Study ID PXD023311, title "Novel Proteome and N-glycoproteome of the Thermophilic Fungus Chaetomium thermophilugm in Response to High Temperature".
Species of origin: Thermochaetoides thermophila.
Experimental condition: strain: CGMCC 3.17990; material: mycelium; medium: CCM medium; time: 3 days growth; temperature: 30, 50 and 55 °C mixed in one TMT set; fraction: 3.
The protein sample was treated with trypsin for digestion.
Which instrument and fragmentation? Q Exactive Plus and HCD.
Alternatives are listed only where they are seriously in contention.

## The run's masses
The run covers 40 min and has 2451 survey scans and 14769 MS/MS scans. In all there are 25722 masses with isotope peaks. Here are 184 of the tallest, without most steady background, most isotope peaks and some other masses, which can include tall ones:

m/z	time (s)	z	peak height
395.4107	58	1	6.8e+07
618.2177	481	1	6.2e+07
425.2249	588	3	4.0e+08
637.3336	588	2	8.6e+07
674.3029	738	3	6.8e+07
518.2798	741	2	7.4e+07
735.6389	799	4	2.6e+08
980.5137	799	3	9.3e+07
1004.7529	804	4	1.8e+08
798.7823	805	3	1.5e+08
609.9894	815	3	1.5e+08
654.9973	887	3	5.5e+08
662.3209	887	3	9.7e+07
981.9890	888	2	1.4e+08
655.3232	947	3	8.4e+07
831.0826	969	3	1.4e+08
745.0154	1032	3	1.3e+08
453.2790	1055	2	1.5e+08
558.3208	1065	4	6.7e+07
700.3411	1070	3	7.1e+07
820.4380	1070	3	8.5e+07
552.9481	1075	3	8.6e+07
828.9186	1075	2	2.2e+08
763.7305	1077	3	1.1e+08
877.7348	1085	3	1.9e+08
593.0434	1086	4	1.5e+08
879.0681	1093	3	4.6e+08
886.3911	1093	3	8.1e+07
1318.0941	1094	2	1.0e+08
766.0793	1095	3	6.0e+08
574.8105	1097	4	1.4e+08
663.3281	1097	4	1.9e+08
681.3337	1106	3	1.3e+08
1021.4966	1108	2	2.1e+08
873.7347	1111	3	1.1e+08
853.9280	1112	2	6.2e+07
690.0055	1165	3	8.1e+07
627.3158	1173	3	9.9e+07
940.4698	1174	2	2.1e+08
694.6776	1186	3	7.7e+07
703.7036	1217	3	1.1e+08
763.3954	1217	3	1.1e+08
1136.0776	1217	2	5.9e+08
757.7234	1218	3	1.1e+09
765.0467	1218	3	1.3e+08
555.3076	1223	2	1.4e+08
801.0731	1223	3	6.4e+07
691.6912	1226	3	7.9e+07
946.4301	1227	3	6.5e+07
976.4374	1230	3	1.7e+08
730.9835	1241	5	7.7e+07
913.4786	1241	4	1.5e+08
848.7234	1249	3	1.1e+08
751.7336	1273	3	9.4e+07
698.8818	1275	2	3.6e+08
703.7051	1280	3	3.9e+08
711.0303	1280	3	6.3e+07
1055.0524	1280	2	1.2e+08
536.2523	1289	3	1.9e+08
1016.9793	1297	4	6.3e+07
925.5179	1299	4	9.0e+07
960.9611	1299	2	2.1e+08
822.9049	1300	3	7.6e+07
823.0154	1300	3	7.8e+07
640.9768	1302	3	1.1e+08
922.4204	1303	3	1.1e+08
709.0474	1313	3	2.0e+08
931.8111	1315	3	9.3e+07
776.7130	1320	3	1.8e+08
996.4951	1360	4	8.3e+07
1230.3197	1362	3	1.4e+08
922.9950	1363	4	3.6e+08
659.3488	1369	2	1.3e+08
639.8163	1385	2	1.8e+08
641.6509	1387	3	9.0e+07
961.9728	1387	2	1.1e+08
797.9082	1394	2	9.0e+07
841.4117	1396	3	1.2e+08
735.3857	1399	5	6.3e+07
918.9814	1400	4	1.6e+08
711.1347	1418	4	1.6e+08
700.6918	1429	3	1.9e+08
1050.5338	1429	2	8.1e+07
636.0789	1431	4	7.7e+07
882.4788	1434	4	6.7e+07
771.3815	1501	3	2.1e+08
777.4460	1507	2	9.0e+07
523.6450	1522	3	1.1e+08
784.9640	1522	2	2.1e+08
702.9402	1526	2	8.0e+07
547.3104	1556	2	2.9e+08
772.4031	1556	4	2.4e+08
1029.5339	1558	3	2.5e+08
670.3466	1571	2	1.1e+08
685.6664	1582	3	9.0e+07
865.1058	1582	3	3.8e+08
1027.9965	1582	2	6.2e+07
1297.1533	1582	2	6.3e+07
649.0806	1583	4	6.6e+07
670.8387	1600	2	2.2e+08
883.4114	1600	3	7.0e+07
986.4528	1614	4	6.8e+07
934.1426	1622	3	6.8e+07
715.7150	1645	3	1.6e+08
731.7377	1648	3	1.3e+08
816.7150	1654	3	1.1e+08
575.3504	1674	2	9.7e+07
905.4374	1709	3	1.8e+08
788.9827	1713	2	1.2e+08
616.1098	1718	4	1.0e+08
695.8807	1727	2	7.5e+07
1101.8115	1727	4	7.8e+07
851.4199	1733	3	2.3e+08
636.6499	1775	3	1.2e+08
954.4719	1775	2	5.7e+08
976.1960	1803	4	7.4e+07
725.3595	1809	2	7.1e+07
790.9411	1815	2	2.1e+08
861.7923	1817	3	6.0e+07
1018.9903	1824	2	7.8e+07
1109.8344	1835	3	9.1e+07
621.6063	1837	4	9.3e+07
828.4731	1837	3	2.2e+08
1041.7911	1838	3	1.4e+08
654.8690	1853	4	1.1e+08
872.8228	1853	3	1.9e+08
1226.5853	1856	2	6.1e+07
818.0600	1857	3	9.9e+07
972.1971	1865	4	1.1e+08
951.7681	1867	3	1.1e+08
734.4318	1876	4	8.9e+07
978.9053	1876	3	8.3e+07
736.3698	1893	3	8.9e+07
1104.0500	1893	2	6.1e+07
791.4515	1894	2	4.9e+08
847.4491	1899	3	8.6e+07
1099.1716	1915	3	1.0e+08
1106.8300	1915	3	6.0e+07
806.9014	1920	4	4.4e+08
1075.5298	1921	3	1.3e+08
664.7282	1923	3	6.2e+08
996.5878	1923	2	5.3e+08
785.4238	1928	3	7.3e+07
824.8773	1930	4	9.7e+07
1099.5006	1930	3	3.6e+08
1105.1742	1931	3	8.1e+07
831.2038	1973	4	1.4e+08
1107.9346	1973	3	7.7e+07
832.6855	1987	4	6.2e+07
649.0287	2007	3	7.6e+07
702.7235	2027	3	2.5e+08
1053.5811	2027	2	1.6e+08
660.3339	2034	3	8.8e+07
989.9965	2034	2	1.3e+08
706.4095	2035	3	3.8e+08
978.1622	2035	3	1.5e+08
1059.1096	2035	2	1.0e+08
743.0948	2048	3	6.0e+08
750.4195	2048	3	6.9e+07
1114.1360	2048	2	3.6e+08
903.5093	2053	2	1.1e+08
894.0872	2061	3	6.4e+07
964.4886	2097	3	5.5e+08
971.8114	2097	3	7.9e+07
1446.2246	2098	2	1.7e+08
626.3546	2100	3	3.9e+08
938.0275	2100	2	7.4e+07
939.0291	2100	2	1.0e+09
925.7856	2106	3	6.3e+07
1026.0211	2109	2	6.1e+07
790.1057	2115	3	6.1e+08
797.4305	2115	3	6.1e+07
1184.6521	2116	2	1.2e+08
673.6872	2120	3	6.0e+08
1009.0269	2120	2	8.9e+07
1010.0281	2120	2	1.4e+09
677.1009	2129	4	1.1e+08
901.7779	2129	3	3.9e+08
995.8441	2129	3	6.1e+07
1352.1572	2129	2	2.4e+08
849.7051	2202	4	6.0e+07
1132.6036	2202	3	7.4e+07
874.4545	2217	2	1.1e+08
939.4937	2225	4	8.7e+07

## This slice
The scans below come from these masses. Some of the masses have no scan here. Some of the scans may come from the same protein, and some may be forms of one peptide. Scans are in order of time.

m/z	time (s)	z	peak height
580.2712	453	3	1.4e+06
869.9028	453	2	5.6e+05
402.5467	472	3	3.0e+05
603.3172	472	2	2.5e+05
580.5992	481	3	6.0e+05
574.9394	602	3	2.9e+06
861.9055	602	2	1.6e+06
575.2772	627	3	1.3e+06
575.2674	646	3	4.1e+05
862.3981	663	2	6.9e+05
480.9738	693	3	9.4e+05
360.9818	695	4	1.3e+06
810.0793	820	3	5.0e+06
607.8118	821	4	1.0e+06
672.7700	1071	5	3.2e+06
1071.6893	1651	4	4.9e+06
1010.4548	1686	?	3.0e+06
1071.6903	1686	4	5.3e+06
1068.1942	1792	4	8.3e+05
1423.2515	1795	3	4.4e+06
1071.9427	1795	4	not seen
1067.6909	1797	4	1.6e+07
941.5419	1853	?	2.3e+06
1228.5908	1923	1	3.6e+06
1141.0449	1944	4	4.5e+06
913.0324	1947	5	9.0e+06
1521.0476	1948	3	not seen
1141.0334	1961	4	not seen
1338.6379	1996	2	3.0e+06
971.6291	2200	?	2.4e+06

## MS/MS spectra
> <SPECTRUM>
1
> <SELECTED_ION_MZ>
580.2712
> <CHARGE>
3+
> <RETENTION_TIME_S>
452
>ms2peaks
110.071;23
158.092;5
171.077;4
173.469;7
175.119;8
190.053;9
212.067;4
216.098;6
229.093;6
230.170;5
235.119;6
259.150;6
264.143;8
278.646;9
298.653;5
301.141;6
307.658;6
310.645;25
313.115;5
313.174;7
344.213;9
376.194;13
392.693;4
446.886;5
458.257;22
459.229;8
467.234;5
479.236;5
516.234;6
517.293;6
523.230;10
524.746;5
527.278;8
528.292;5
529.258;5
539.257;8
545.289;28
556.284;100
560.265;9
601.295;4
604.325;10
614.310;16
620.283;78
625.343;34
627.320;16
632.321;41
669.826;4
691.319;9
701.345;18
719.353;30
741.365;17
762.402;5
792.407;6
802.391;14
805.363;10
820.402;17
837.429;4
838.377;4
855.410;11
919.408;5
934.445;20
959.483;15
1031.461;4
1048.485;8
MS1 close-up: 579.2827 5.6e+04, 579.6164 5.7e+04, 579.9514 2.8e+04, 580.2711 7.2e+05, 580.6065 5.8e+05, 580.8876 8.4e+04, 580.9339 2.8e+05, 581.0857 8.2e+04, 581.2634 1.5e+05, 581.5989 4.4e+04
Annotated peaks:
175.119  y1
376.194  y3
523.230  y4
620.283  y5
310.645  y5++
691.319  y6
805.363  y7
919.408  y8
344.213  b1
458.257  b2
545.289  b3
632.321  b4
719.353  b5
820.402  b6
934.445  b7
1048.485  b8
158.092  y1-NH3
459.229  y4-CH4SO
556.284  y5-CH4SO
278.646  y5-CH4SO++
627.320  y6-CH4SO
741.365  y7-CH4SO
855.410  y8-CH4SO
527.278  b3-H2O
614.310  b4-H2O
701.345  b5-H2O
802.391  b6-H2O
1031.461  b8-NH3
517.293  a3
604.325  a4
792.407  a6
216.098  internal TN
229.093  internal NN
230.170  tag ion
Match: (tmt)-NNSSSTNNAPM(ox)SNR (99%)

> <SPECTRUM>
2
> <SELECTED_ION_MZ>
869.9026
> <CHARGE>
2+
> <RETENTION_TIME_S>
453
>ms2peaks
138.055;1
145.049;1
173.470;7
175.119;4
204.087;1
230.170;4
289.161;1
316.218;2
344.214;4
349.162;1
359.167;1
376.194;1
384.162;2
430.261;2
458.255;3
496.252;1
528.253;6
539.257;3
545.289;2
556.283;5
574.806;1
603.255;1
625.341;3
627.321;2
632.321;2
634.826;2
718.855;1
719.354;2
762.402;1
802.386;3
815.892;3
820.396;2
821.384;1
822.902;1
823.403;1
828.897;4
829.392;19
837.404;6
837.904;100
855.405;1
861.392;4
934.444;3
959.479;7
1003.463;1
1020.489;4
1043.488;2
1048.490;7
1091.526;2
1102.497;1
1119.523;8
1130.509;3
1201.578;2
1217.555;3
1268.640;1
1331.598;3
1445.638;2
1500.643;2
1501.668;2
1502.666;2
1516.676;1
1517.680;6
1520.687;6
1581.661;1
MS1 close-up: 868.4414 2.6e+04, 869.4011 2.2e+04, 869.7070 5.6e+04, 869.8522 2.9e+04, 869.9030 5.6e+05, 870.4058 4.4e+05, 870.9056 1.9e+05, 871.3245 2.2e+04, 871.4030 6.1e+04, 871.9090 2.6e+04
The same neutral mass as scan 1, at another charge and at about the same time. The peaks in common include that scan's b3, b4, b5, b6, b7, b8, y1 and y3.
Annotated peaks:
175.119  y1
289.161  y2
376.194  y3
344.214  b1
458.255  b2
545.289  b3
632.321  b4
719.354  b5
820.396  b6
934.444  b7
1048.490  b8
1119.523  b9
359.167  y3-NH3
556.283  y5-CH4SO
603.255  y5-NH3
627.321  y6-CH4SO
855.405  y8-CH4SO
1043.488  y10-CH4SO
1217.555  y12-CH4SO
1331.598  y13-CH4SO
802.386  b6-H2O
1102.497  b9-NH3
316.218  a1
430.261  a2
1020.489  a8
1091.526  a9
837.904  prec-CH4SO++
861.392  prec-NH3++
230.170  tag ion
Match: (tmt)-NNSSSTNNAPM(ox)SNR (99%)

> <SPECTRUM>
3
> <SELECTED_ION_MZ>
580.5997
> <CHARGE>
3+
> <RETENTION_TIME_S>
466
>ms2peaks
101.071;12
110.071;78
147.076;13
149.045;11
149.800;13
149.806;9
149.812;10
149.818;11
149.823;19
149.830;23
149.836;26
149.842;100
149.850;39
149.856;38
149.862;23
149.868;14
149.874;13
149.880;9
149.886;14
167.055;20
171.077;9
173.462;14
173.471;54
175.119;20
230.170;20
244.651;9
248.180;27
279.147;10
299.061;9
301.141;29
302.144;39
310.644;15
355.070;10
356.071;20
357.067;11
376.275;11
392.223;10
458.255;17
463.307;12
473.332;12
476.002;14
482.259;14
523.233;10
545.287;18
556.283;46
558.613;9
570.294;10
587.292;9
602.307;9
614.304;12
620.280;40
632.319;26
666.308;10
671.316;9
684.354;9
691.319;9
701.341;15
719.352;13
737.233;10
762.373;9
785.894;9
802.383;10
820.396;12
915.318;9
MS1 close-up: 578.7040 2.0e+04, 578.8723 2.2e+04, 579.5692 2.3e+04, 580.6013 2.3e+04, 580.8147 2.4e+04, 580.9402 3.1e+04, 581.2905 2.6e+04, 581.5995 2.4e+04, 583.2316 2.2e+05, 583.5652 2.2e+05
Compared with scan 1, the neutral mass is about 0.99 Da heavier. Shared peaks include that scan's b4, b5, b6, y1, y4, y5, y5++ and y6.
Annotated peaks:
175.119  y1
523.233  y4
620.280  y5
310.644  y5++
691.319  y6
458.255  b2
545.287  b3
632.319  b4
719.352  b5
820.396  b6
556.283  y5-CH4SO
614.304  b4-H2O
701.341  b5-H2O
802.383  b6-H2O
230.170  tag ion
Match: (tmt)-NNSSSTNN(deam)APM(ox)SNR (55%); else (tmt)-NNSSSTN(deam)NAPM(ox)SNR (20%); else (tmt)-NNSSSTNNAPM(ox)SNR isolated at M+1 (15%)

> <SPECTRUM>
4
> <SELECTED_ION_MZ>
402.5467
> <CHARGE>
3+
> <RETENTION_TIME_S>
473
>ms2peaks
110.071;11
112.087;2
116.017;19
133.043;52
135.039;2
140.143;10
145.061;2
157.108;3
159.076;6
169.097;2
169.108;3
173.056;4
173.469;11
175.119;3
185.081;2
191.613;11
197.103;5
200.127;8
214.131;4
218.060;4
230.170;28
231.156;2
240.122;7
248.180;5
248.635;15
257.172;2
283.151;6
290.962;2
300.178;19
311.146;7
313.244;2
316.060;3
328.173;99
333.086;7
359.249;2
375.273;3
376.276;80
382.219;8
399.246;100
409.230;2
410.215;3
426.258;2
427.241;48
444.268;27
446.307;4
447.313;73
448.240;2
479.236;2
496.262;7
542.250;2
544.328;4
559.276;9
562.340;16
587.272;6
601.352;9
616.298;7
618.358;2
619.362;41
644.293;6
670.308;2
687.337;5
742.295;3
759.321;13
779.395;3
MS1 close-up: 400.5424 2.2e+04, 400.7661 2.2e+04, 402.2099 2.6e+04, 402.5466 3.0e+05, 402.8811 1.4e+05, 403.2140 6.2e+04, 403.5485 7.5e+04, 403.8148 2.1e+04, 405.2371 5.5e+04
Annotated peaks:
376.276  y1
447.313  y2
562.340  y3
619.362  y4
779.395  y5
214.131  b2
328.173  b3
427.241  b4
587.272  b5
644.293  b6
759.321  b7
359.249  y1-NH3
544.328  y3-H2O
601.352  y4-H2O
197.103  b2-NH3
311.146  b3-NH3
409.230  b4-H2O
410.215  b4-NH3
742.295  b7-NH3
300.178  a3
399.246  a4
559.276  a5
616.298  a6
145.061  internal GD-CO
173.056  internal GD
218.060  internal C(cam)G
333.086  internal C(cam)GD
112.087  Imm-R-NH3
133.043  Imm-C(cam)
230.170  tag ion
Match: RGNVC(cam)GDAK(tmt) (99%)

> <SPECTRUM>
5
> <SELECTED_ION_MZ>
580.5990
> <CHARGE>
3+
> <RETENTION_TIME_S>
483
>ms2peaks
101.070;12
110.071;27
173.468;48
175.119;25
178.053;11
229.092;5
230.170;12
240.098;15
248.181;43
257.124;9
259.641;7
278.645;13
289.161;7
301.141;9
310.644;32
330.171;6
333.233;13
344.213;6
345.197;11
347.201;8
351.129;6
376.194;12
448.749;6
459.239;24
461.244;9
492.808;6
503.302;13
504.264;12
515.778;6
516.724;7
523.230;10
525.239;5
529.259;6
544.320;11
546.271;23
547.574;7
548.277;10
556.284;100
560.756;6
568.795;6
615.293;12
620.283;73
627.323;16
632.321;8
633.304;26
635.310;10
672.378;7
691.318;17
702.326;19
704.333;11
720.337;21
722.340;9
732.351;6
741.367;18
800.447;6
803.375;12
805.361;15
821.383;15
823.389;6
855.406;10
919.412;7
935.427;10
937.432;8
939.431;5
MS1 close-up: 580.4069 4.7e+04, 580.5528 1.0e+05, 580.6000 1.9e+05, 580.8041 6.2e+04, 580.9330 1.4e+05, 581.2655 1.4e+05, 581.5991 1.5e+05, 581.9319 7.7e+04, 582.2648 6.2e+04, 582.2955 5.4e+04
Against scan 1, this peptide measures about 0.98 Da heavier. Recurring here: scan 1's y1, y3, y4, y5, y5++, y6, y7 and y8. Shifted by that mass: that scan's b1 to 345.197, b2 to 459.239, b3 to 546.271, b4 to 633.304, b5 to 720.337.
Annotated peaks:
175.119  y1
289.161  y2
376.194  y3
523.230  y4
620.283  y5
310.644  y5++
691.318  y6
805.361  y7
919.412  y8
345.197  b1
459.239  b2
546.271  b3
633.304  b4
720.337  b5
821.383  b6
935.427  b7
556.284  y5-CH4SO
278.645  y5-CH4SO++
627.323  y6-CH4SO
741.367  y7-CH4SO
855.406  y8-CH4SO
615.293  b4-H2O
702.326  b5-H2O
803.375  b6-H2O
230.170  tag ion
Match: (tmt)-N(deam)NSSSTNNAPM(ox)SNR (60%); else (tmt)-NN(deam)SSSTNNAPM(ox)SNR (35%)

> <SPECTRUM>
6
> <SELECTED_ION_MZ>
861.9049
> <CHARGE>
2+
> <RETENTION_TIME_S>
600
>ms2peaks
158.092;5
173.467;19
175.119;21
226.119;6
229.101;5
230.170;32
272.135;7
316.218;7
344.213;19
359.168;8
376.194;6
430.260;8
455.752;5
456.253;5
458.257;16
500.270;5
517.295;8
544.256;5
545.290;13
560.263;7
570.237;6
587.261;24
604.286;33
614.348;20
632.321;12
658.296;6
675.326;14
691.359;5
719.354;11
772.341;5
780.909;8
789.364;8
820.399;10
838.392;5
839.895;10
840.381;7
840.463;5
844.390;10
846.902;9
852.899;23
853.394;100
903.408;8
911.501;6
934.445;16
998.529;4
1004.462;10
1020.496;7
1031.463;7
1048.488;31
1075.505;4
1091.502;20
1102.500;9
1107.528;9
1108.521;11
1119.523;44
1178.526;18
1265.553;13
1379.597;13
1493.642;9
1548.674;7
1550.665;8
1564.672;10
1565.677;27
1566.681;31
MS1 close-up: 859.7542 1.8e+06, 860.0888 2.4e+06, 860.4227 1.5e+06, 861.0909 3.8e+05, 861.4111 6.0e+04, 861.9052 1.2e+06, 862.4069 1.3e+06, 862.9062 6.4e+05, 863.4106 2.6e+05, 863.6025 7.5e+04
Against scan 2, the neutral mass is about 16.00 Da lighter. Shared peaks include that scan's b4, b5, b6, b7, b8, b9, y1 and y3.
Annotated peaks:
175.119  y1
376.194  y3
604.286  y5
675.326  y6
789.364  y7
903.408  y8
1004.462  y9
1178.526  y11
1265.553  y12
1379.597  y13
344.213  b1
458.257  b2
545.290  b3
632.321  b4
719.354  b5
820.399  b6
934.445  b7
1048.488  b8
1119.523  b9
158.092  y1-NH3
272.135  y2-NH3
359.168  y3-NH3
587.261  y5-NH3
658.296  y6-NH3
772.341  y7-NH3
1031.463  b8-NH3
1102.500  b9-NH3
316.218  a1
430.260  a2
517.295  a3
691.359  a5
1020.496  a8
852.899  prec-H2O++
853.394  prec-NH3++
229.101  internal PM
230.170  tag ion
Match: (tmt)-NNSSSTNNAPMSNR (99%)

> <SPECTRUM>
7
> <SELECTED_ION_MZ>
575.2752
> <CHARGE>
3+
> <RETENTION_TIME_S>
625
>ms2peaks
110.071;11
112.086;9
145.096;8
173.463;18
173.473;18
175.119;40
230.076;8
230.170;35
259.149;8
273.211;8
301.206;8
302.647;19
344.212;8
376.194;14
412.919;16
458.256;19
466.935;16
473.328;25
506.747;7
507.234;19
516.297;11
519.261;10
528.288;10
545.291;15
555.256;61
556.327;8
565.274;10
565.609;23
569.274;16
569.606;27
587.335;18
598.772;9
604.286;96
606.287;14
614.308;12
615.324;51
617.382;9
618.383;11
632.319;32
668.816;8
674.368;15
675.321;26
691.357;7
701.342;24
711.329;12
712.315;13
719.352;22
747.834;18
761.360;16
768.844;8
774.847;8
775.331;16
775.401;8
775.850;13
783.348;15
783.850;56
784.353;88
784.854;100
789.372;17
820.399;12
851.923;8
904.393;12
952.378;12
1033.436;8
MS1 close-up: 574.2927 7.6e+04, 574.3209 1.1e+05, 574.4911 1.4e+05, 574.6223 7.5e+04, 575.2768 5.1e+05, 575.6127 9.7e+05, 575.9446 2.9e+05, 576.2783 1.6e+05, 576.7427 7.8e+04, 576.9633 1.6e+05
Annotated peaks:
175.119  y1
376.194  y3
507.234  y4
604.286  y5
302.647  y5++
675.321  y6
789.372  y7
344.212  b1
458.256  b2
545.291  b3
632.319  b4
719.352  b5
820.399  b6
614.308  b4-H2O
701.342  b5-H2O
691.357  a5
112.086  Imm-R-NH3
230.170  tag ion
Match: (tmt)-NNSSSTNNAPMSNR isolated at M+1 (90%); else (tmt)-NNSSSTN(deam)NAPMSNR (10%)

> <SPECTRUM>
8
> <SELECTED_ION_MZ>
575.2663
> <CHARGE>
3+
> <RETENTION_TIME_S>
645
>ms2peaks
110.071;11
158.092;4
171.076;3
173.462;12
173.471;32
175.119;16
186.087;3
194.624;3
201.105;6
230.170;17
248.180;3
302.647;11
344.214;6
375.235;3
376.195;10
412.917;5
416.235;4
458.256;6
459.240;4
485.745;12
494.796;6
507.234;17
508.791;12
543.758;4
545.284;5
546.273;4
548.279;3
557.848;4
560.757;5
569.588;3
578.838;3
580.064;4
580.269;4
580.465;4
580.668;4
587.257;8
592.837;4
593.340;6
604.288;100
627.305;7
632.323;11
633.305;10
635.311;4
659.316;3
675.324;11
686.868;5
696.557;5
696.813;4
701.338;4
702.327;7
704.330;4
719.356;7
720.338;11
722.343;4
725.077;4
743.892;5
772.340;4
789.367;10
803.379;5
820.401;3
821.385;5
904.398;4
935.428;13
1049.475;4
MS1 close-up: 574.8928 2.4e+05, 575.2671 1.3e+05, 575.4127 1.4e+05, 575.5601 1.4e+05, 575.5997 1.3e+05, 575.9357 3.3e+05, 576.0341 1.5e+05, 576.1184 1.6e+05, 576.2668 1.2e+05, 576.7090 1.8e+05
Compared with scan 6, this peptide measures about 0.98 Da heavier. Shared peaks include that scan's b4, b5, b6, y1, y3, y5, y6 and y7. Shifted by that mass: that scan's b7 to 935.428, b8 to 1049.475, y8 to 904.398.
Annotated peaks:
175.119  y1
376.195  y3
507.234  y4
604.288  y5
302.647  y5++
675.324  y6
789.367  y7
904.398  y8
344.214  b1
458.256  b2
545.284  b3
632.323  b4
719.356  b5
820.401  b6
935.428  b7
1049.475  b8
158.092  y1-NH3
587.257  y5-NH3
772.340  y7-NH3
701.338  b5-H2O
702.327  b5-NH3
803.379  b6-NH3
569.588  prec-NH3+++
186.087  internal NA
230.170  tag ion
Match: (tmt)-NNSSSTN(deam)NAPMSNR (65%); else (tmt)-NN(deam)SSSTNNAPMSNR (30%)

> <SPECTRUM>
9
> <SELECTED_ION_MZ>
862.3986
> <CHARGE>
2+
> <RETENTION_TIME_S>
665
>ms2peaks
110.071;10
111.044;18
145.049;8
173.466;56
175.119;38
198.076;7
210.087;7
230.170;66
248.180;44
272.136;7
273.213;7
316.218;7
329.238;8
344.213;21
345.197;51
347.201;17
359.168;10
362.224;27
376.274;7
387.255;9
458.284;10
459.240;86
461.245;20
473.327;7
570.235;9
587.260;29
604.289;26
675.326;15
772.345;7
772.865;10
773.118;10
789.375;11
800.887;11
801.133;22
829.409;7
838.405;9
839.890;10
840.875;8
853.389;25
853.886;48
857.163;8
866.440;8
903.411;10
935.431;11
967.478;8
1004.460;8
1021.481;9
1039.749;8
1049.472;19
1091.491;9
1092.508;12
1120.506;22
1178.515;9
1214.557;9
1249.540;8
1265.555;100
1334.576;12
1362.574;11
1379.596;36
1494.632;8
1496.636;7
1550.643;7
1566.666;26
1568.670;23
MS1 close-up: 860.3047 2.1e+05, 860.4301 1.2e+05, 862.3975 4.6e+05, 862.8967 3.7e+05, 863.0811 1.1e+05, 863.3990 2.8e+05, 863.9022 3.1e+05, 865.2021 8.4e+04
Against scan 6, the neutral mass is about 0.99 Da heavier. Recurring here: that scan's y5, y6, y7, y8, y9, y11, y12 and y13. Shifted by that mass: that scan's b1 to 345.197, b2 to 459.240, b7 to 935.431, b8 to 1049.472, b9 to 1120.506.
Annotated peaks:
175.119  y1
604.289  y5
675.326  y6
789.375  y7
903.411  y8
1004.460  y9
1091.491  y10
1178.515  y11
1265.555  y12
1379.596  y13
345.197  b1
459.240  b2
935.431  b7
1049.472  b8
1120.506  b9
272.136  y2-NH3
359.168  y3-NH3
587.260  y5-NH3
772.345  y7-NH3
1362.574  y13-NH3
1021.481  a8
1092.508  a9
853.389  prec-H2O++
853.886  prec-NH3++
230.170  tag ion
Match: (tmt)-N(deam)NSSSTNNAPMSNR (95%); else (tmt)-NN(deam)SSSTNNAPMSNR (5%)

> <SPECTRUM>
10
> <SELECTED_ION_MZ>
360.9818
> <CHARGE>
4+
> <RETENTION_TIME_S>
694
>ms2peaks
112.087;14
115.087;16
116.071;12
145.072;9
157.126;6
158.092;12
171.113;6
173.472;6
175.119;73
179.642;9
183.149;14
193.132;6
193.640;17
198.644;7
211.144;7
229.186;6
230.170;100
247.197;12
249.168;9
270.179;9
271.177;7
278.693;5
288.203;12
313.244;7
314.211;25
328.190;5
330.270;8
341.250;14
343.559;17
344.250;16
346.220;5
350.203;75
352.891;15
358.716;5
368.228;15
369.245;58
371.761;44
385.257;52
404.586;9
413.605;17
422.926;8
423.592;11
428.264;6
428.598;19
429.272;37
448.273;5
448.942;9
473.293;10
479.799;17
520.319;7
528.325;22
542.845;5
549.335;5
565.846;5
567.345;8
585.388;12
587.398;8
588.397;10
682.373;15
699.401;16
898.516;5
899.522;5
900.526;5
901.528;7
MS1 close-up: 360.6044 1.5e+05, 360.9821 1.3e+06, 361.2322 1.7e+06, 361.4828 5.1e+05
Annotated peaks:
175.119  y1
288.203  y2
385.257  y3
193.132  y3++
371.761  y4++
429.272  y5++
479.799  y6++
528.325  y7++
193.640  b1++
699.401  b4
350.203  b4++
352.891  b5+++
158.092  y1-NH3
271.177  y2-NH3
368.228  y3-NH3
567.345  b3-NH3
682.373  b4-NH3
520.319  b5-NH3++
183.149  internal PL-CO
211.144  internal PL
473.293  internal DK(tmt)
112.087  Imm-R-NH3
230.170  tag ion
Match: (tmt)-RPTDK(tmt)PLR (99%)

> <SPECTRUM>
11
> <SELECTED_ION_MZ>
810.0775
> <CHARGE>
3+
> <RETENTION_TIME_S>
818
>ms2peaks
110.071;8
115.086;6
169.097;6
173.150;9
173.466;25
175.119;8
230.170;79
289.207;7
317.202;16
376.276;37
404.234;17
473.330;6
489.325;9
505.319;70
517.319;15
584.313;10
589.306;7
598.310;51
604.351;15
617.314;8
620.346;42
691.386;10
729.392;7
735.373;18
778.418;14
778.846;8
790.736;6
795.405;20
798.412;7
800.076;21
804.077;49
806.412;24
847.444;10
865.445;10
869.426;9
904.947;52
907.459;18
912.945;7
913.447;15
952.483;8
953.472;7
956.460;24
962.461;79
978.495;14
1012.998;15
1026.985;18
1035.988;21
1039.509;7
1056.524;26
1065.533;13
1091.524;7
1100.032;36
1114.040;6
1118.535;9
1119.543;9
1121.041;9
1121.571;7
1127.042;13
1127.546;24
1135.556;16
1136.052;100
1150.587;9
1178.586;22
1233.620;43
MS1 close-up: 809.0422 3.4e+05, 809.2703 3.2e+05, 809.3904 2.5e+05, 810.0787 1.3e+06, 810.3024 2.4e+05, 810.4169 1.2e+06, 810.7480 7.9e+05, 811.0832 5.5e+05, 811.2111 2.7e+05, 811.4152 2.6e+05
Annotated peaks:
376.276  y1
505.319  y2
620.346  y3
735.373  y4
806.412  y5
907.459  y6
978.495  y7
1065.533  y8
1233.620  y10
617.314  y10++
869.426  y15++
912.945  y16++
956.460  y17++
1012.998  y18++
1056.524  y19++
317.202  b1
404.234  b2
517.319  b3
604.351  b4
691.386  b5
778.418  b6
865.445  b7
952.483  b8
1039.509  b9
598.310  b10++
904.947  b17++
962.461  b18++
1026.985  b19++
1119.543  y9-NH3
1178.586  b10-NH3
589.306  b10-H2O++
289.207  a1
489.325  a3
804.077  prec-H2O+++
169.097  internal PA
230.170  tag ion
Match: (tmt)-SSLSSSSSSRPASATADDEK(tmt) (99%)

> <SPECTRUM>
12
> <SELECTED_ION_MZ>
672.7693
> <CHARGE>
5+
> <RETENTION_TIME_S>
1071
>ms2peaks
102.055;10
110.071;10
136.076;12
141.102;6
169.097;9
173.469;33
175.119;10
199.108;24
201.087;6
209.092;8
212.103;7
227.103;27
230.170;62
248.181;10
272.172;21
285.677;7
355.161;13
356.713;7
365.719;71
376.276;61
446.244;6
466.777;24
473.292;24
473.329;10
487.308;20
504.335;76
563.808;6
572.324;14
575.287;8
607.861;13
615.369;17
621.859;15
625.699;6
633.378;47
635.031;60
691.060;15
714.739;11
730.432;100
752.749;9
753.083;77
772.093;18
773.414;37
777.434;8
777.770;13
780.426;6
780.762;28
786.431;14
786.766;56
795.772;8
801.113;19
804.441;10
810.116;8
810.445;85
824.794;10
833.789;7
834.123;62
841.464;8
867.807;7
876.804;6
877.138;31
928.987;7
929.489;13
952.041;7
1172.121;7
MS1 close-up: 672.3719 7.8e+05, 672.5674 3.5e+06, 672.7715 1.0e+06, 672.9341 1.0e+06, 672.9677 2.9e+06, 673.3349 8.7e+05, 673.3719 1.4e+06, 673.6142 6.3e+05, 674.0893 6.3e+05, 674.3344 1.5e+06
Annotated peaks:
376.276  y1
504.335  y2
633.378  y3
730.432  y4
365.719  y4++
446.244  b2
575.287  b3
466.777  b4++
572.324  b6++
621.859  b7++
773.414  b10++
952.041  b11++
635.031  b11+++
691.060  b13+++
714.739  b14+++
753.083  b15+++
786.766  b16+++
810.445  b17+++
834.123  b18+++
877.138  b19+++
487.308  y2-NH3
615.369  y3-H2O
356.713  y4-H2O++
841.464  y5-H2O
563.808  b6-NH3++
141.102  internal PA-CO
169.097  internal PA
199.108  internal EP-CO
201.087  internal AE
209.092  internal EP-H2O
212.103  internal PN
227.103  internal EP
355.161  internal PEQ
473.292  internal DK(tmt)
102.055  Imm-E
230.170  tag ion
Match: (tmt)-SEEK(tmt)PNVTSDK(tmt)PAADTAAEPEQK(tmt) isolated at M+1 (99%)

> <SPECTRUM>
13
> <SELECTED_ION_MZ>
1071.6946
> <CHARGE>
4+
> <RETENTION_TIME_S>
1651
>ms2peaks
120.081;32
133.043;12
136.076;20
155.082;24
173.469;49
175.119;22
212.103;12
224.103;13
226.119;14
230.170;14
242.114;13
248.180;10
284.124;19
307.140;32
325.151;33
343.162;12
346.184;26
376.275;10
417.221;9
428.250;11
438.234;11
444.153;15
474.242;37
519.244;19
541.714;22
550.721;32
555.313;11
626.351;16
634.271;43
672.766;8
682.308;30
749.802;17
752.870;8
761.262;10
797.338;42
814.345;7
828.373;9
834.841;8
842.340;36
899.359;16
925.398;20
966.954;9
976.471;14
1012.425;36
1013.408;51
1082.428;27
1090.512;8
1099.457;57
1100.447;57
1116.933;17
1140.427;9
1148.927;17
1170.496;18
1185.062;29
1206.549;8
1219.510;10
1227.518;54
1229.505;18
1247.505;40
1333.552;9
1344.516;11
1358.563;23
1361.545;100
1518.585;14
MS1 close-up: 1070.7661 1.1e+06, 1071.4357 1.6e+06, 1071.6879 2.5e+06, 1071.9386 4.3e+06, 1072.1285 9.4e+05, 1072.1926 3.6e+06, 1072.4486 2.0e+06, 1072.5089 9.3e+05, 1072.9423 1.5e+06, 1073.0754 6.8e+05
Annotated peaks:
175.119  y1
346.184  y3
417.221  y4
474.242  y5
634.271  y6
797.338  y7
925.398  y8
1012.425  y9
1099.457  y10
1170.496  y11
1227.518  y12
1358.563  y13
1518.585  y14
1148.927  y21++
519.244  b2
682.308  b3
842.340  b4
899.359  b5
1013.408  b6
1247.505  b8
1361.545  b9
541.714  y10-NH3++
1116.933  y21-CH4SO++
1140.427  y21-NH3++
1082.428  b7-H2O
1229.505  b8-H2O
1344.516  b9-NH3
814.345  a4
1219.510  a8
1333.552  a9
155.082  internal PG
212.103  internal NP
224.103  internal PGS-H2O
226.119  internal APG
242.114  internal PGS
284.124  internal PGE
343.162  internal PGST
444.153  internal PGEC(cam)
555.313  internal PGSTLV
120.081  Imm-F
133.043  Imm-C(cam)
136.076  Imm-Y
230.170  tag ion
Match: (tmt)-EC(cam)YC(cam)GNSFNPGSTLVAPGEC(cam)SM(ox)TC(cam)MGASSQYC(cam)GAGNR isolated at M+1 (95%)

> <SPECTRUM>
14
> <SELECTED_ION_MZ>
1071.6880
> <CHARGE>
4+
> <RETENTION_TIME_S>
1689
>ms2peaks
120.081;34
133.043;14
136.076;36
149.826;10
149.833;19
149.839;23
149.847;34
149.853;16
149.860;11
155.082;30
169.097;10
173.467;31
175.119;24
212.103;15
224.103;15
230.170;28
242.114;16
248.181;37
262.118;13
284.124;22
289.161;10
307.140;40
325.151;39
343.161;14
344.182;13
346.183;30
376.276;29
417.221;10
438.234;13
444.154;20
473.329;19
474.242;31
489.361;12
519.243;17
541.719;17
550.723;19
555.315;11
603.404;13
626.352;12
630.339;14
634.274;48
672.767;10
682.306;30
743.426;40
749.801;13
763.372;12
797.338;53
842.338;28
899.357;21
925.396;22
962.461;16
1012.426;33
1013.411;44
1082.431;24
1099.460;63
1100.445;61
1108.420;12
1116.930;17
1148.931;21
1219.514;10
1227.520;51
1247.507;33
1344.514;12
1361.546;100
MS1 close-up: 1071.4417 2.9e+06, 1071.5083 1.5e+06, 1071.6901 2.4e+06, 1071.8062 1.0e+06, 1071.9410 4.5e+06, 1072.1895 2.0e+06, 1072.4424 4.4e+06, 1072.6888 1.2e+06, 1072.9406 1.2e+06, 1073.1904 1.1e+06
Annotated peaks:
175.119  y1
289.161  y2
346.183  y3
417.221  y4
474.242  y5
634.274  y6
797.338  y7
925.396  y8
1012.426  y9
1099.460  y10
1227.520  y12
1148.931  y21++
519.243  b2
682.306  b3
842.338  b4
899.357  b5
1013.411  b6
1100.445  b7
1247.507  b8
1361.546  b9
541.719  y10-NH3++
1116.930  y21-CH4SO++
1082.431  b7-H2O
1344.514  b9-NH3
1219.514  a8
155.082  internal PG
169.097  internal AP
212.103  internal NP
224.103  internal PGS-H2O
242.114  internal PGS
262.118  internal FN
284.124  internal PGE
343.161  internal PGST
444.154  internal PGEC(cam)
555.315  internal PGSTLV
120.081  Imm-F
133.043  Imm-C(cam)
136.076  Imm-Y
230.170  tag ion
Match: (tmt)-EC(cam)YC(cam)GNSFNPGSTLVAPGEC(cam)SMTC(cam)M(ox)GASSQYC(cam)GAGNR isolated at M+1 (55%); else (tmt)-EC(cam)YC(cam)GNSFNPGSTLVAPGEC(cam)SM(ox)TC(cam)MGASSQYC(cam)GAGNR isolated at M+1 (45%)

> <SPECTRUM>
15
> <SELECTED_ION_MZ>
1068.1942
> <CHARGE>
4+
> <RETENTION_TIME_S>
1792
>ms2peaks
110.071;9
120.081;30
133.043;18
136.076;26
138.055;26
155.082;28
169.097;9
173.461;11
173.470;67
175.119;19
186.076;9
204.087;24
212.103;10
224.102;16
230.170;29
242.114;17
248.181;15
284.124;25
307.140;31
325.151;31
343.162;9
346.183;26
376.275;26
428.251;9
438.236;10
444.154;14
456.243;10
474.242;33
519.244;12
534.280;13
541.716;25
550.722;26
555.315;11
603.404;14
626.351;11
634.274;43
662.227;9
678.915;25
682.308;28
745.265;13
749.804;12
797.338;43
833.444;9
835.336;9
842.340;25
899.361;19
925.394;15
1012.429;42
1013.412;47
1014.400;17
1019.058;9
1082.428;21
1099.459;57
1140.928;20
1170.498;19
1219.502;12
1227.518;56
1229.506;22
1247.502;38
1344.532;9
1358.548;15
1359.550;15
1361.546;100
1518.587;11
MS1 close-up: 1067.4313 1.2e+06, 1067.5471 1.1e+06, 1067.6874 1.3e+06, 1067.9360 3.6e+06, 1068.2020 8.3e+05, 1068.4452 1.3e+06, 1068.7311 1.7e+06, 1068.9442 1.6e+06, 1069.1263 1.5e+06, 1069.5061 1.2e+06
Annotated peaks:
175.119  y1
346.183  y3
474.242  y5
634.274  y6
797.338  y7
925.394  y8
1012.429  y9
1099.459  y10
1170.498  y11
1227.518  y12
1358.548  y13
1518.587  y14
1140.928  y21++
519.244  b2
682.308  b3
842.340  b4
899.361  b5
1013.412  b6
1247.502  b8
1361.546  b9
541.716  y10-NH3++
1082.428  b7-H2O
1344.532  b9-NH3
1219.502  a8
155.082  internal PG
169.097  internal AP
212.103  internal NP
224.102  internal PGS-H2O
242.114  internal PGS
284.124  internal PGE
343.162  internal PGST
444.154  internal PGEC(cam)
456.243  internal PGSTL
555.315  internal PGSTLV
662.227  internal PGEC(cam)SM
120.081  Imm-F
133.043  Imm-C(cam)
136.076  Imm-Y
230.170  tag ion
1359.550  y13 iso1
Match: (tmt)-EC(cam)YC(cam)GNSFNPGSTLVAPGEC(cam)SMTC(cam)MGASSQYC(cam)GAGNR isolated at M+3 (99%)

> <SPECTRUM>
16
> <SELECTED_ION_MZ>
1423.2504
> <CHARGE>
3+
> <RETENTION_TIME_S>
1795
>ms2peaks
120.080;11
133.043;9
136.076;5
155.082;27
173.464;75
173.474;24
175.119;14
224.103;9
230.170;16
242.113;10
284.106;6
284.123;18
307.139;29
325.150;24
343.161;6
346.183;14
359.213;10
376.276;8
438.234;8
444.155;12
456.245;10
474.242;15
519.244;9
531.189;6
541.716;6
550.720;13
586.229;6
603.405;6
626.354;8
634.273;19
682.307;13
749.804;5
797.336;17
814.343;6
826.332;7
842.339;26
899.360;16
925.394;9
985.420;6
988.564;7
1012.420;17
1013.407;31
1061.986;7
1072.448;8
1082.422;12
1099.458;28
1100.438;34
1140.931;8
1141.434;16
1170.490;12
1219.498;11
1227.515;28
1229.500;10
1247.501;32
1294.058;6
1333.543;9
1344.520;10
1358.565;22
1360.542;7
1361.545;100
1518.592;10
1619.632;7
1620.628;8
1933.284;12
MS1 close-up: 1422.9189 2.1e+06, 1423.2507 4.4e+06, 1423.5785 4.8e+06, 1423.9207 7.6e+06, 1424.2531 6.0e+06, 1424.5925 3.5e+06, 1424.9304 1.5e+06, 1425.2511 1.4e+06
Annotated peaks:
175.119  y1
346.183  y3
474.242  y5
634.273  y6
797.336  y7
925.394  y8
1012.420  y9
1099.458  y10
1170.490  y11
1227.515  y12
1358.565  y13
1518.592  y14
1619.632  y15
1140.931  y21++
359.213  b1
519.244  b2
682.307  b3
842.339  b4
899.360  b5
1013.407  b6
1100.438  b7
1247.501  b8
1361.545  b9
541.716  y10-NH3++
1082.422  b7-H2O
1229.500  b8-H2O
1344.520  b9-NH3
814.343  a4
1333.543  a9
155.082  internal PG
224.103  internal PGS-H2O
242.113  internal PGS
284.123  internal PGE
343.161  internal PGST
444.155  internal PGEC(cam)
456.245  internal PGSTL
531.189  internal PGEC(cam)S
120.080  Imm-F
133.043  Imm-C(cam)
136.076  Imm-Y
230.170  tag ion
1141.434  y21++ iso1
1620.628  y15 iso1
Match: (tmt)-EC(cam)YC(cam)GNSFNPGSTLVAPGEC(cam)SMTC(cam)MGASSQYC(cam)GAGNR isolated at M+1 (99%)

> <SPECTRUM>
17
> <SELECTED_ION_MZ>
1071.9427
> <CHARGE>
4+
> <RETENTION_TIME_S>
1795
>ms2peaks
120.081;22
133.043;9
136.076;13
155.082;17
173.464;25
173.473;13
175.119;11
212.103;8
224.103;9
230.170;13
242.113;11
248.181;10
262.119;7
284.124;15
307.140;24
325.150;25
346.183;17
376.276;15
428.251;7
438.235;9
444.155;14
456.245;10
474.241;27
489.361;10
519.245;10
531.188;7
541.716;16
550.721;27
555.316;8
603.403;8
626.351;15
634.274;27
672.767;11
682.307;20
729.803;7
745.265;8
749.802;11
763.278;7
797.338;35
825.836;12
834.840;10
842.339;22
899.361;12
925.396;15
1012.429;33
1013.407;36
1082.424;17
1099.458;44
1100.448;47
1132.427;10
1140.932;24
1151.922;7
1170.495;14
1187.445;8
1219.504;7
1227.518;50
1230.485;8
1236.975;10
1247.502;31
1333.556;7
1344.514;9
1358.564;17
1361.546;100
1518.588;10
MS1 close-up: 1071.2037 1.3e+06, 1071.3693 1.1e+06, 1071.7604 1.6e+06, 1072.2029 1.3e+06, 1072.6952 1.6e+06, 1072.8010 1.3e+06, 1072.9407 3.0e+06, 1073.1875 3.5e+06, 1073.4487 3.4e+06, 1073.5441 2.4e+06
Annotated peaks:
175.119  y1
346.183  y3
474.241  y5
634.274  y6
797.338  y7
925.396  y8
1012.429  y9
1099.458  y10
1170.495  y11
1227.518  y12
1358.564  y13
1518.588  y14
519.245  b2
682.307  b3
842.339  b4
899.361  b5
1013.407  b6
1247.502  b8
1361.546  b9
541.716  y10-NH3++
1082.424  b7-H2O
1230.485  b8-NH3
1344.514  b9-NH3
1219.504  a8
1333.556  a9
155.082  internal PG
212.103  internal NP
224.103  internal PGS-H2O
242.113  internal PGS
262.119  internal FN
284.124  internal PGE
444.155  internal PGEC(cam)
456.245  internal PGSTL
531.188  internal PGEC(cam)S
555.316  internal PGSTLV
120.081  Imm-F
133.043  Imm-C(cam)
136.076  Imm-Y
230.170  tag ion
Match: (tmt)-EC(cam)YC(cam)GNSFNPGSTLVAPGEC(cam)SM(ox)TC(cam)MGASSQYC(cam)GAGNR isolated at M+2 (95%)

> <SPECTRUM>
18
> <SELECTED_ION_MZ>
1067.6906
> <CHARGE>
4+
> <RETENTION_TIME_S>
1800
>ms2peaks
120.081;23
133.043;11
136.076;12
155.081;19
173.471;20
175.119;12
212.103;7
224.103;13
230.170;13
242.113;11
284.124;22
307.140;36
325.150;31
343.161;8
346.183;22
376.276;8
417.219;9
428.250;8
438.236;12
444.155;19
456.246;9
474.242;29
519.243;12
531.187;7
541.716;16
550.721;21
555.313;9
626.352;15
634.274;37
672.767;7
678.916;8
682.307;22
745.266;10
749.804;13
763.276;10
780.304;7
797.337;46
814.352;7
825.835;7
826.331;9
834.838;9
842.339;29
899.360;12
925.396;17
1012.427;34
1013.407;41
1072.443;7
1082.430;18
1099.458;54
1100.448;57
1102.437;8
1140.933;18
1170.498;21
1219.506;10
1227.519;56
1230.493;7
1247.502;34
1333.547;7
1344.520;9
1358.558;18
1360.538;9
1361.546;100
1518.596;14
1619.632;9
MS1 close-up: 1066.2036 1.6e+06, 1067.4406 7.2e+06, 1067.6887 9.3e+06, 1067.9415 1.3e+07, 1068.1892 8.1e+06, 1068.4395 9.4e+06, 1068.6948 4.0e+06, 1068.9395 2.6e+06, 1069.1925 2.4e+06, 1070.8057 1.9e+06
Annotated peaks:
175.119  y1
346.183  y3
417.219  y4
474.242  y5
634.274  y6
797.337  y7
925.396  y8
1012.427  y9
1099.458  y10
1170.498  y11
1227.519  y12
1358.558  y13
1518.596  y14
1619.632  y15
1140.933  y21++
519.243  b2
682.307  b3
842.339  b4
899.360  b5
1013.407  b6
1247.502  b8
1361.546  b9
780.304  y7-NH3
541.716  y10-NH3++
1082.430  b7-H2O
1344.520  b9-NH3
1219.506  a8
1333.547  a9
155.081  internal PG
212.103  internal NP
224.103  internal PGS-H2O
242.113  internal PGS
284.124  internal PGE
343.161  internal PGST
444.155  internal PGEC(cam)
456.246  internal PGSTL
531.187  internal PGEC(cam)S
555.313  internal PGSTLV
120.081  Imm-F
133.043  Imm-C(cam)
136.076  Imm-Y
230.170  tag ion
Match: (tmt)-EC(cam)YC(cam)GNSFNPGSTLVAPGEC(cam)SMTC(cam)MGASSQYC(cam)GAGNR isolated at M+1 (98%)

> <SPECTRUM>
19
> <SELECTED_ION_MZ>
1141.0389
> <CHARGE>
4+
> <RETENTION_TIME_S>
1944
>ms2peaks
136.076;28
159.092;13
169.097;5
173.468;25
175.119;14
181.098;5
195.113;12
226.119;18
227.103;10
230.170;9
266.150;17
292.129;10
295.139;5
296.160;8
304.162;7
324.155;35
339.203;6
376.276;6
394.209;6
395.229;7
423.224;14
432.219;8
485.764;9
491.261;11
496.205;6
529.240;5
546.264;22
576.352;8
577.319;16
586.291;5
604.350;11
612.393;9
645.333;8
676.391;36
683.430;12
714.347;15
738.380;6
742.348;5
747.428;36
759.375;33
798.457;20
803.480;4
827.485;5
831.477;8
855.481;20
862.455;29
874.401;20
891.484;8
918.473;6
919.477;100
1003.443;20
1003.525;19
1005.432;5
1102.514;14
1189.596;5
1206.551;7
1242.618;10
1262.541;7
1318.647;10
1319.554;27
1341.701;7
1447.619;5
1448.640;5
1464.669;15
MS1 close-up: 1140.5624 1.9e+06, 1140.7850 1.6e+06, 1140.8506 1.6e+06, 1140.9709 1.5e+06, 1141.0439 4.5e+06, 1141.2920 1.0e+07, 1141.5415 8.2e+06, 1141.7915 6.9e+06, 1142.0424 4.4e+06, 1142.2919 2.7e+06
Annotated peaks:
175.119  y1
304.162  y2
432.219  y3
546.264  y4
645.333  y5
759.375  y6
874.401  y7
1003.443  y8
1102.514  y9
1262.541  y10
1319.554  y11
1447.619  y12
1464.669  y26++
577.319  b3
676.391  b4
747.428  b5
862.455  b6
919.477  b7
1242.618  b10
1341.701  b11
529.240  y4-NH3
742.348  y6-NH3
612.393  b4-CH4SO
683.430  b5-CH4SO
798.457  b6-CH4SO
855.481  b7-CH4SO
891.484  a7
169.097  internal PA
195.113  internal PP
226.119  internal QP
227.103  internal PE
266.150  internal PPA
292.129  internal YQ
324.155  internal PPE
339.203  internal PQI
394.209  internal QPPA
423.224  internal PPEV
491.261  internal PPAPQ
586.291  internal PPEVY
604.350  internal PPAPQI
714.347  internal PPEVYQ
136.076  Imm-Y
159.092  Imm-W
230.170  tag ion
Match: (tmt)-M(ox)SIVAN(deam)GPPEVYQPPAPQIGGLGDWEYQGC(cam)VEDNVNQER isolated at M+1 (85%); else another sequence or form (15%)

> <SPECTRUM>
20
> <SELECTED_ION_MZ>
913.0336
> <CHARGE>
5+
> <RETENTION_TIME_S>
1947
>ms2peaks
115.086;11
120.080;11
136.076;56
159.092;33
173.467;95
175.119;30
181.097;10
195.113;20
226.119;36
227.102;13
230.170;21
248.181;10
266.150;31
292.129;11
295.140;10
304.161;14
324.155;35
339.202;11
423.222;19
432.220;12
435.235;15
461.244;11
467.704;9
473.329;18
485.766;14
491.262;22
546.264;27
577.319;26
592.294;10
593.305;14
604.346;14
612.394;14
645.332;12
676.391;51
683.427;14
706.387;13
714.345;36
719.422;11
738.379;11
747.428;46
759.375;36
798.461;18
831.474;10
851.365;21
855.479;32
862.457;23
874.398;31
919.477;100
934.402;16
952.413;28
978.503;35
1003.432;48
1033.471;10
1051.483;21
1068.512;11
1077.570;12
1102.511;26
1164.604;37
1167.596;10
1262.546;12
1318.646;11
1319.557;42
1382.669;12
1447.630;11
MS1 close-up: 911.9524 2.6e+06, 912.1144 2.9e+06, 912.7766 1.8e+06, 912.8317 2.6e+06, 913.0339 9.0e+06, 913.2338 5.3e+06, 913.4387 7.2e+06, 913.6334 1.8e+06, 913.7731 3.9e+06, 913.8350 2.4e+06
Annotated peaks:
175.119  y1
304.161  y2
432.220  y3
546.264  y4
645.332  y5
759.375  y6
874.398  y7
1102.511  y9
1262.546  y10
1319.557  y11
1447.630  y12
577.319  b3
676.391  b4
747.428  b5
862.457  b6
919.477  b7
612.394  b4-CH4SO
683.427  b5-CH4SO
798.461  b6-CH4SO
855.479  b7-CH4SO
195.113  internal PP
226.119  internal QP
227.102  internal PE
266.150  internal PPA
292.129  internal YQ
324.155  internal PPE
339.202  internal PQI
423.222  internal PPEV
491.262  internal PPAPQ
604.346  internal PPAPQI
714.345  internal PPEVYQ
136.076  Imm-Y
159.092  Imm-W
230.170  tag ion
Match: (tmt)-M(ox)SIVAN(deam)GPPEVYQPPAPQIGGLGDWEYQGC(cam)VEDNVNQER isolated at M+1 (85%); else another sequence or form (15%)

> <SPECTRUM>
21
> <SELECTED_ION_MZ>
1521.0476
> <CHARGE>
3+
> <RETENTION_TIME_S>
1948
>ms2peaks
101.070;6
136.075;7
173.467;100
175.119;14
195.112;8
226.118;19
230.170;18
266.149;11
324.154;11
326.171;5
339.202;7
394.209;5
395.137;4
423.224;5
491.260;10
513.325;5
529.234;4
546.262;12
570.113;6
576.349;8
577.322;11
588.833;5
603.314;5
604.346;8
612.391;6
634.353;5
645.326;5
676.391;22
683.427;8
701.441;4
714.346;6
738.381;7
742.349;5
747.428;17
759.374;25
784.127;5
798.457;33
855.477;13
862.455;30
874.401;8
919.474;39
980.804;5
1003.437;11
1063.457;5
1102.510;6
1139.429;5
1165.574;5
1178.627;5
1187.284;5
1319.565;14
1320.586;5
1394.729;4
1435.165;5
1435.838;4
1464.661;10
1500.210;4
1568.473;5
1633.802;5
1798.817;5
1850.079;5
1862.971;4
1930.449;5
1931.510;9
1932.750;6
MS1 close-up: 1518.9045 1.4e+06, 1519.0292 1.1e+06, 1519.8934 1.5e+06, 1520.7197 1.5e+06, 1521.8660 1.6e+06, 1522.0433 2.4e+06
Annotated peaks:
175.119  y1
546.262  y4
645.326  y5
759.374  y6
874.401  y7
1003.437  y8
1102.510  y9
1319.565  y11
1464.661  y26++
577.322  b3
676.391  b4
747.428  b5
862.455  b6
919.474  b7
529.234  y4-NH3
742.349  y6-NH3
513.325  b3-CH4SO
612.391  b4-CH4SO
683.427  b5-CH4SO
798.457  b6-CH4SO
855.477  b7-CH4SO
1178.627  b10-CH4SO
266.149  internal PPA
324.154  internal PPE
326.171  internal PEV
339.202  internal PQI
394.209  internal QPPA
423.224  internal PPEV
491.260  internal PPAPQ
604.346  internal PPAPQI
714.346  internal PPEVYQ
101.070  Imm-Q
136.075  Imm-Y
230.170  tag ion
Match: (tmt)-M(ox)SIVAN(deam)GPPEVYQPPAPQIGGLGDWEYQGC(cam)VEDNVNQER isolated at M+1 (50%); else (tmt)-M(ox)SIVAN(deam)GPPEVYQ(deam)PPAPQIGGLGDWEYQGC(cam)VEDNVNQER (40%)

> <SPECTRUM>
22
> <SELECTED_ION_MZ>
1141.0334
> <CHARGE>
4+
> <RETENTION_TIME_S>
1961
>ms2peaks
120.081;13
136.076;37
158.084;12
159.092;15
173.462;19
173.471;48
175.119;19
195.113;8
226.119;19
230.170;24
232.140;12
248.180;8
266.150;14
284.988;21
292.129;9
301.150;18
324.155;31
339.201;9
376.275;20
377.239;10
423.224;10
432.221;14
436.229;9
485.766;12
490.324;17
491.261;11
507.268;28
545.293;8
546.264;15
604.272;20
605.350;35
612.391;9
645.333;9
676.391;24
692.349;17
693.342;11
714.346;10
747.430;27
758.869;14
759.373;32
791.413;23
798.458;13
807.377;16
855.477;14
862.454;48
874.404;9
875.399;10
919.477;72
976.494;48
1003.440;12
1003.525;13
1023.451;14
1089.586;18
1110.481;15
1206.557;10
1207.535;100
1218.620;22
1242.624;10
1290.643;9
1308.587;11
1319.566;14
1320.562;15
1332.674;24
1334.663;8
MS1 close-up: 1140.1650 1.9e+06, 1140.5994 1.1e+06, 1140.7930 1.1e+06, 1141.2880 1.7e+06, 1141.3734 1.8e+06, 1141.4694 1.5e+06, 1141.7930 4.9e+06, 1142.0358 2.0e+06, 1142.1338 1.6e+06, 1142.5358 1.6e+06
Annotated peaks:
175.119  y1
432.221  y3
546.264  y4
645.333  y5
759.373  y6
874.404  y7
1003.440  y8
1319.566  y11
676.391  b4
747.430  b5
862.454  b6
919.477  b7
1242.624  b10
612.391  b4-CH4SO
798.458  b6-CH4SO
855.477  b7-CH4SO
266.150  internal PPA
324.155  internal PPE
339.201  internal PQI
423.224  internal PPEV
491.261  internal PPAPQ
714.346  internal PPEVYQ
136.076  Imm-Y
159.092  Imm-W
230.170  tag ion
1320.562  y11 iso1
Match: (tmt)-M(ox)SIVAN(deam)GPPEVYQPPAPQIGGLGDWEYQGC(cam)VEDNVNQER isolated at M+1 (45%); else (tmt)-M(ox)SIVAN(deam)GPPEVYQPPAPQIGGLGDWEYQ(deam)GC(cam)VEDNVNQER (15%); else (tmt)-M(ox)SIVAN(deam)GPPEVYQ(deam)PPAPQIGGLGDWEYQGC(cam)VEDNVNQER (15%); else (tmt)-M(ox)SIVAN(deam)GPPEVYQPPAPQ(deam)IGGLGDWEYQGC(cam)VEDNVNQER (15%)

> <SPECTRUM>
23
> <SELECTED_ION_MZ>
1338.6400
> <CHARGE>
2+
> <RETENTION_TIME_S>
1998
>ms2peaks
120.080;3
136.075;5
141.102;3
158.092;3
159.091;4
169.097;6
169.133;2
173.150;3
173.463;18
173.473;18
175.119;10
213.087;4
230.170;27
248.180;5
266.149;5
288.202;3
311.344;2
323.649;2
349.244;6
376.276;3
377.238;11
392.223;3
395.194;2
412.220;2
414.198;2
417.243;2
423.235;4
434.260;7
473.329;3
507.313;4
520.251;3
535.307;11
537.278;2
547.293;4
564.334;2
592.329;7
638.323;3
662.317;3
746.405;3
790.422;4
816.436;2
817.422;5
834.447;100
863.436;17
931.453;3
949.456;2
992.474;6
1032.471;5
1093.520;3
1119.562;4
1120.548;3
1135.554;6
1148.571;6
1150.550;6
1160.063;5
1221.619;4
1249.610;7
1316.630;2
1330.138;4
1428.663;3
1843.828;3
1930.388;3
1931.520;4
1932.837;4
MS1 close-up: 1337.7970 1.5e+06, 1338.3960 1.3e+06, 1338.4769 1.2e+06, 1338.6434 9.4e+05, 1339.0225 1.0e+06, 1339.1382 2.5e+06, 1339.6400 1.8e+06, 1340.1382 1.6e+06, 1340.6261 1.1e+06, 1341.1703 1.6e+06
Annotated peaks:
175.119  y1
423.235  y3
537.278  y4
638.323  y5
834.447  y7
1135.554  y9
377.238  b1
434.260  b2
535.307  b3
592.329  b4
746.405  b6
158.092  y1-NH3
520.251  y4-NH3
816.436  y7-H2O
817.422  y7-NH3
1032.471  y18-H2O++
349.244  a1
507.313  a3
564.334  a4
213.087  internal DP
412.220  internal PVTN
120.080  Imm-F
136.075  Imm-Y
159.091  Imm-W
230.170  tag ion
Match: (tmt)-FGTGPGNETGVYEWDPVTNTFR isolated at M+3 (55%); else (tmt)-FGTGPGN(deam)ETGVYEWDPVTNTFR isolated at M+2 (45%)

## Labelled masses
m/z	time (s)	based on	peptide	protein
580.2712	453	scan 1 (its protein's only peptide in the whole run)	(tmt)-NNSSSTNNAPM(ox)SNR	Uncharacterized protein (G0S5R9) (rests on one peptide)
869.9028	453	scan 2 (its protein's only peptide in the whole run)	(tmt)-NNSSSTNNAPM(ox)SNR	Uncharacterized protein (G0S5R9) (rests on one peptide)
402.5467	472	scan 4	RGNVC(cam)GDAK(tmt)	Elongation factor 1-alpha (G0S136)
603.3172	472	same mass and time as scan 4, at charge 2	RGNVC(cam)GDAK(tmt)	Elongation factor 1-alpha (G0S136)
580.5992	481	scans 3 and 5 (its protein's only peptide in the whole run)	(tmt)-N(deam)NSSSTNNAPM(ox)SNR (site uncertain)	Uncharacterized protein (G0S5R9) (rests on one peptide)
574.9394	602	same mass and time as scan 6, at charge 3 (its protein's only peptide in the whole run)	(tmt)-NNSSSTNNAPMSNR	Uncharacterized protein (G0S5R9) (rests on one peptide)
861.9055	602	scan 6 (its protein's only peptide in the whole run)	(tmt)-NNSSSTNNAPMSNR	Uncharacterized protein (G0S5R9) (rests on one peptide)
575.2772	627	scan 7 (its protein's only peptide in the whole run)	(tmt)-NNSSSTNNAPMSNR isolated at M+1	Uncharacterized protein (G0S5R9) (rests on one peptide)
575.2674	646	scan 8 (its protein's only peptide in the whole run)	(tmt)-NNSSSTN(deam)NAPMSNR (site uncertain)	Uncharacterized protein (G0S5R9) (rests on one peptide)
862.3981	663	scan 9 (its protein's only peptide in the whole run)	(tmt)-N(deam)NSSSTNNAPMSNR (site uncertain)	Uncharacterized protein (G0S5R9) (rests on one peptide)
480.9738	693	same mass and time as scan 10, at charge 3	(tmt)-RPTDK(tmt)PLR	Elongation factor 1-alpha (G0S136)
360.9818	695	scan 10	(tmt)-RPTDK(tmt)PLR	Elongation factor 1-alpha (G0S136)
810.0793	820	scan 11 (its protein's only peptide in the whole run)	(tmt)-SSLSSSSSSRPASATADDEK(tmt)	NUP120 (rests on one peptide)
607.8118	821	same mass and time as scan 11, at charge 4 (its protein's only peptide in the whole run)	(tmt)-SSLSSSSSSRPASATADDEK(tmt)	NUP120 (rests on one peptide)
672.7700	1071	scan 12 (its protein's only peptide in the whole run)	(tmt)-SEEK(tmt)PNVTSDK(tmt)PAADTAAEPEQK(tmt) isolated at M+1	Uncharacterized protein (G0S5R9) (rests on one peptide)
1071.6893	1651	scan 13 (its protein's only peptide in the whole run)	(tmt)-EC(cam)YC(cam)GNSFNPGSTLVAPGEC(cam)SM(ox)TC(cam)MGASSQYC(cam)GAGNR isolated at M+1	Glyoxal oxidase-like protein (G0SBL0) (rests on one peptide)
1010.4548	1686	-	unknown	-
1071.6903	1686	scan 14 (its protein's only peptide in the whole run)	(tmt)-EC(cam)YC(cam)GNSFNPGSTLVAPGEC(cam)SMTC(cam)M(ox)GASSQYC(cam)GAGNR isolated at M+1 (site uncertain)	Glyoxal oxidase-like protein (G0SBL0) (rests on one peptide)
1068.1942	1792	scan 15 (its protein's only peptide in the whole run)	(tmt)-EC(cam)YC(cam)GNSFNPGSTLVAPGEC(cam)SMTC(cam)MGASSQYC(cam)GAGNR isolated at M+3	Glyoxal oxidase-like protein (G0SBL0) (rests on one peptide)
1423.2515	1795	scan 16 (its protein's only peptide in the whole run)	(tmt)-EC(cam)YC(cam)GNSFNPGSTLVAPGEC(cam)SMTC(cam)MGASSQYC(cam)GAGNR isolated at M+1	Glyoxal oxidase-like protein (G0SBL0) (rests on one peptide)
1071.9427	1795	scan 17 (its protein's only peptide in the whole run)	(tmt)-EC(cam)YC(cam)GNSFNPGSTLVAPGEC(cam)SM(ox)TC(cam)MGASSQYC(cam)GAGNR isolated at M+2	Glyoxal oxidase-like protein (G0SBL0) (rests on one peptide)
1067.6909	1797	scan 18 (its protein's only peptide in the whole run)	(tmt)-EC(cam)YC(cam)GNSFNPGSTLVAPGEC(cam)SMTC(cam)MGASSQYC(cam)GAGNR isolated at M+1	Glyoxal oxidase-like protein (G0SBL0) (rests on one peptide)
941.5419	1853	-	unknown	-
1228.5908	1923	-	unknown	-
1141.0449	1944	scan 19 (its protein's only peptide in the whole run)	(tmt)-M(ox)SIVAN(deam)GPPEVYQPPAPQIGGLGDWEYQGC(cam)VEDNVNQER isolated at M+1	Glyoxal oxidase-like protein (G0SBL0) (rests on one peptide)
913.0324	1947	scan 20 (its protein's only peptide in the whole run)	(tmt)-M(ox)SIVAN(deam)GPPEVYQPPAPQIGGLGDWEYQGC(cam)VEDNVNQER isolated at M+1	Glyoxal oxidase-like protein (G0SBL0) (rests on one peptide)
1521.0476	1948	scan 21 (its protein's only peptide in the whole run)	(tmt)-M(ox)SIVAN(deam)GPPEVYQPPAPQIGGLGDWEYQGC(cam)VEDNVNQER isolated at M+1 (uncertain)	Glyoxal oxidase-like protein (G0SBL0) (rests on one peptide)
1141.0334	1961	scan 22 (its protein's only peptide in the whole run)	(tmt)-M(ox)SIVAN(deam)GPPEVYQPPAPQIGGLGDWEYQGC(cam)VEDNVNQER isolated at M+1 (modification uncertain)	Glyoxal oxidase-like protein (G0SBL0) (rests on one peptide)
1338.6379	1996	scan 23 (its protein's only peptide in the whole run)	(tmt)-FGTGPGNETGVYEWDPVTNTFR isolated at M+3 (uncertain)	Glyoxal oxidase-like protein (G0SBL0) (rests on one peptide)
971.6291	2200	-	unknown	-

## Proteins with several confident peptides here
- Scans 1, 2, 3, 5, 6, 7, 8, 9 and 12: 2 peptides of Uncharacterized protein (CTHT_0033390, G0S5R9, Chaetomium thermophilum). These scans cover residues 255-268 and 351-373 of its 885 residues.
- Scans 4 and 10: 2 peptides of Elongation factor 1-alpha (CTHT_0012210, G0S136, Chaetomium thermophilum). These scans cover residues 239-246 and 321-329 of its 460 residues.
- Scans 13, 14, 15, 16, 17, 18, 19, 20, 21, 22 and 23: 3 peptides of Glyoxal oxidase-like protein (CTHT_0053960, G0SBL0, Chaetomium thermophilum). These scans cover residues 313-349, 473-511 and 638-659 of its 1111 residues.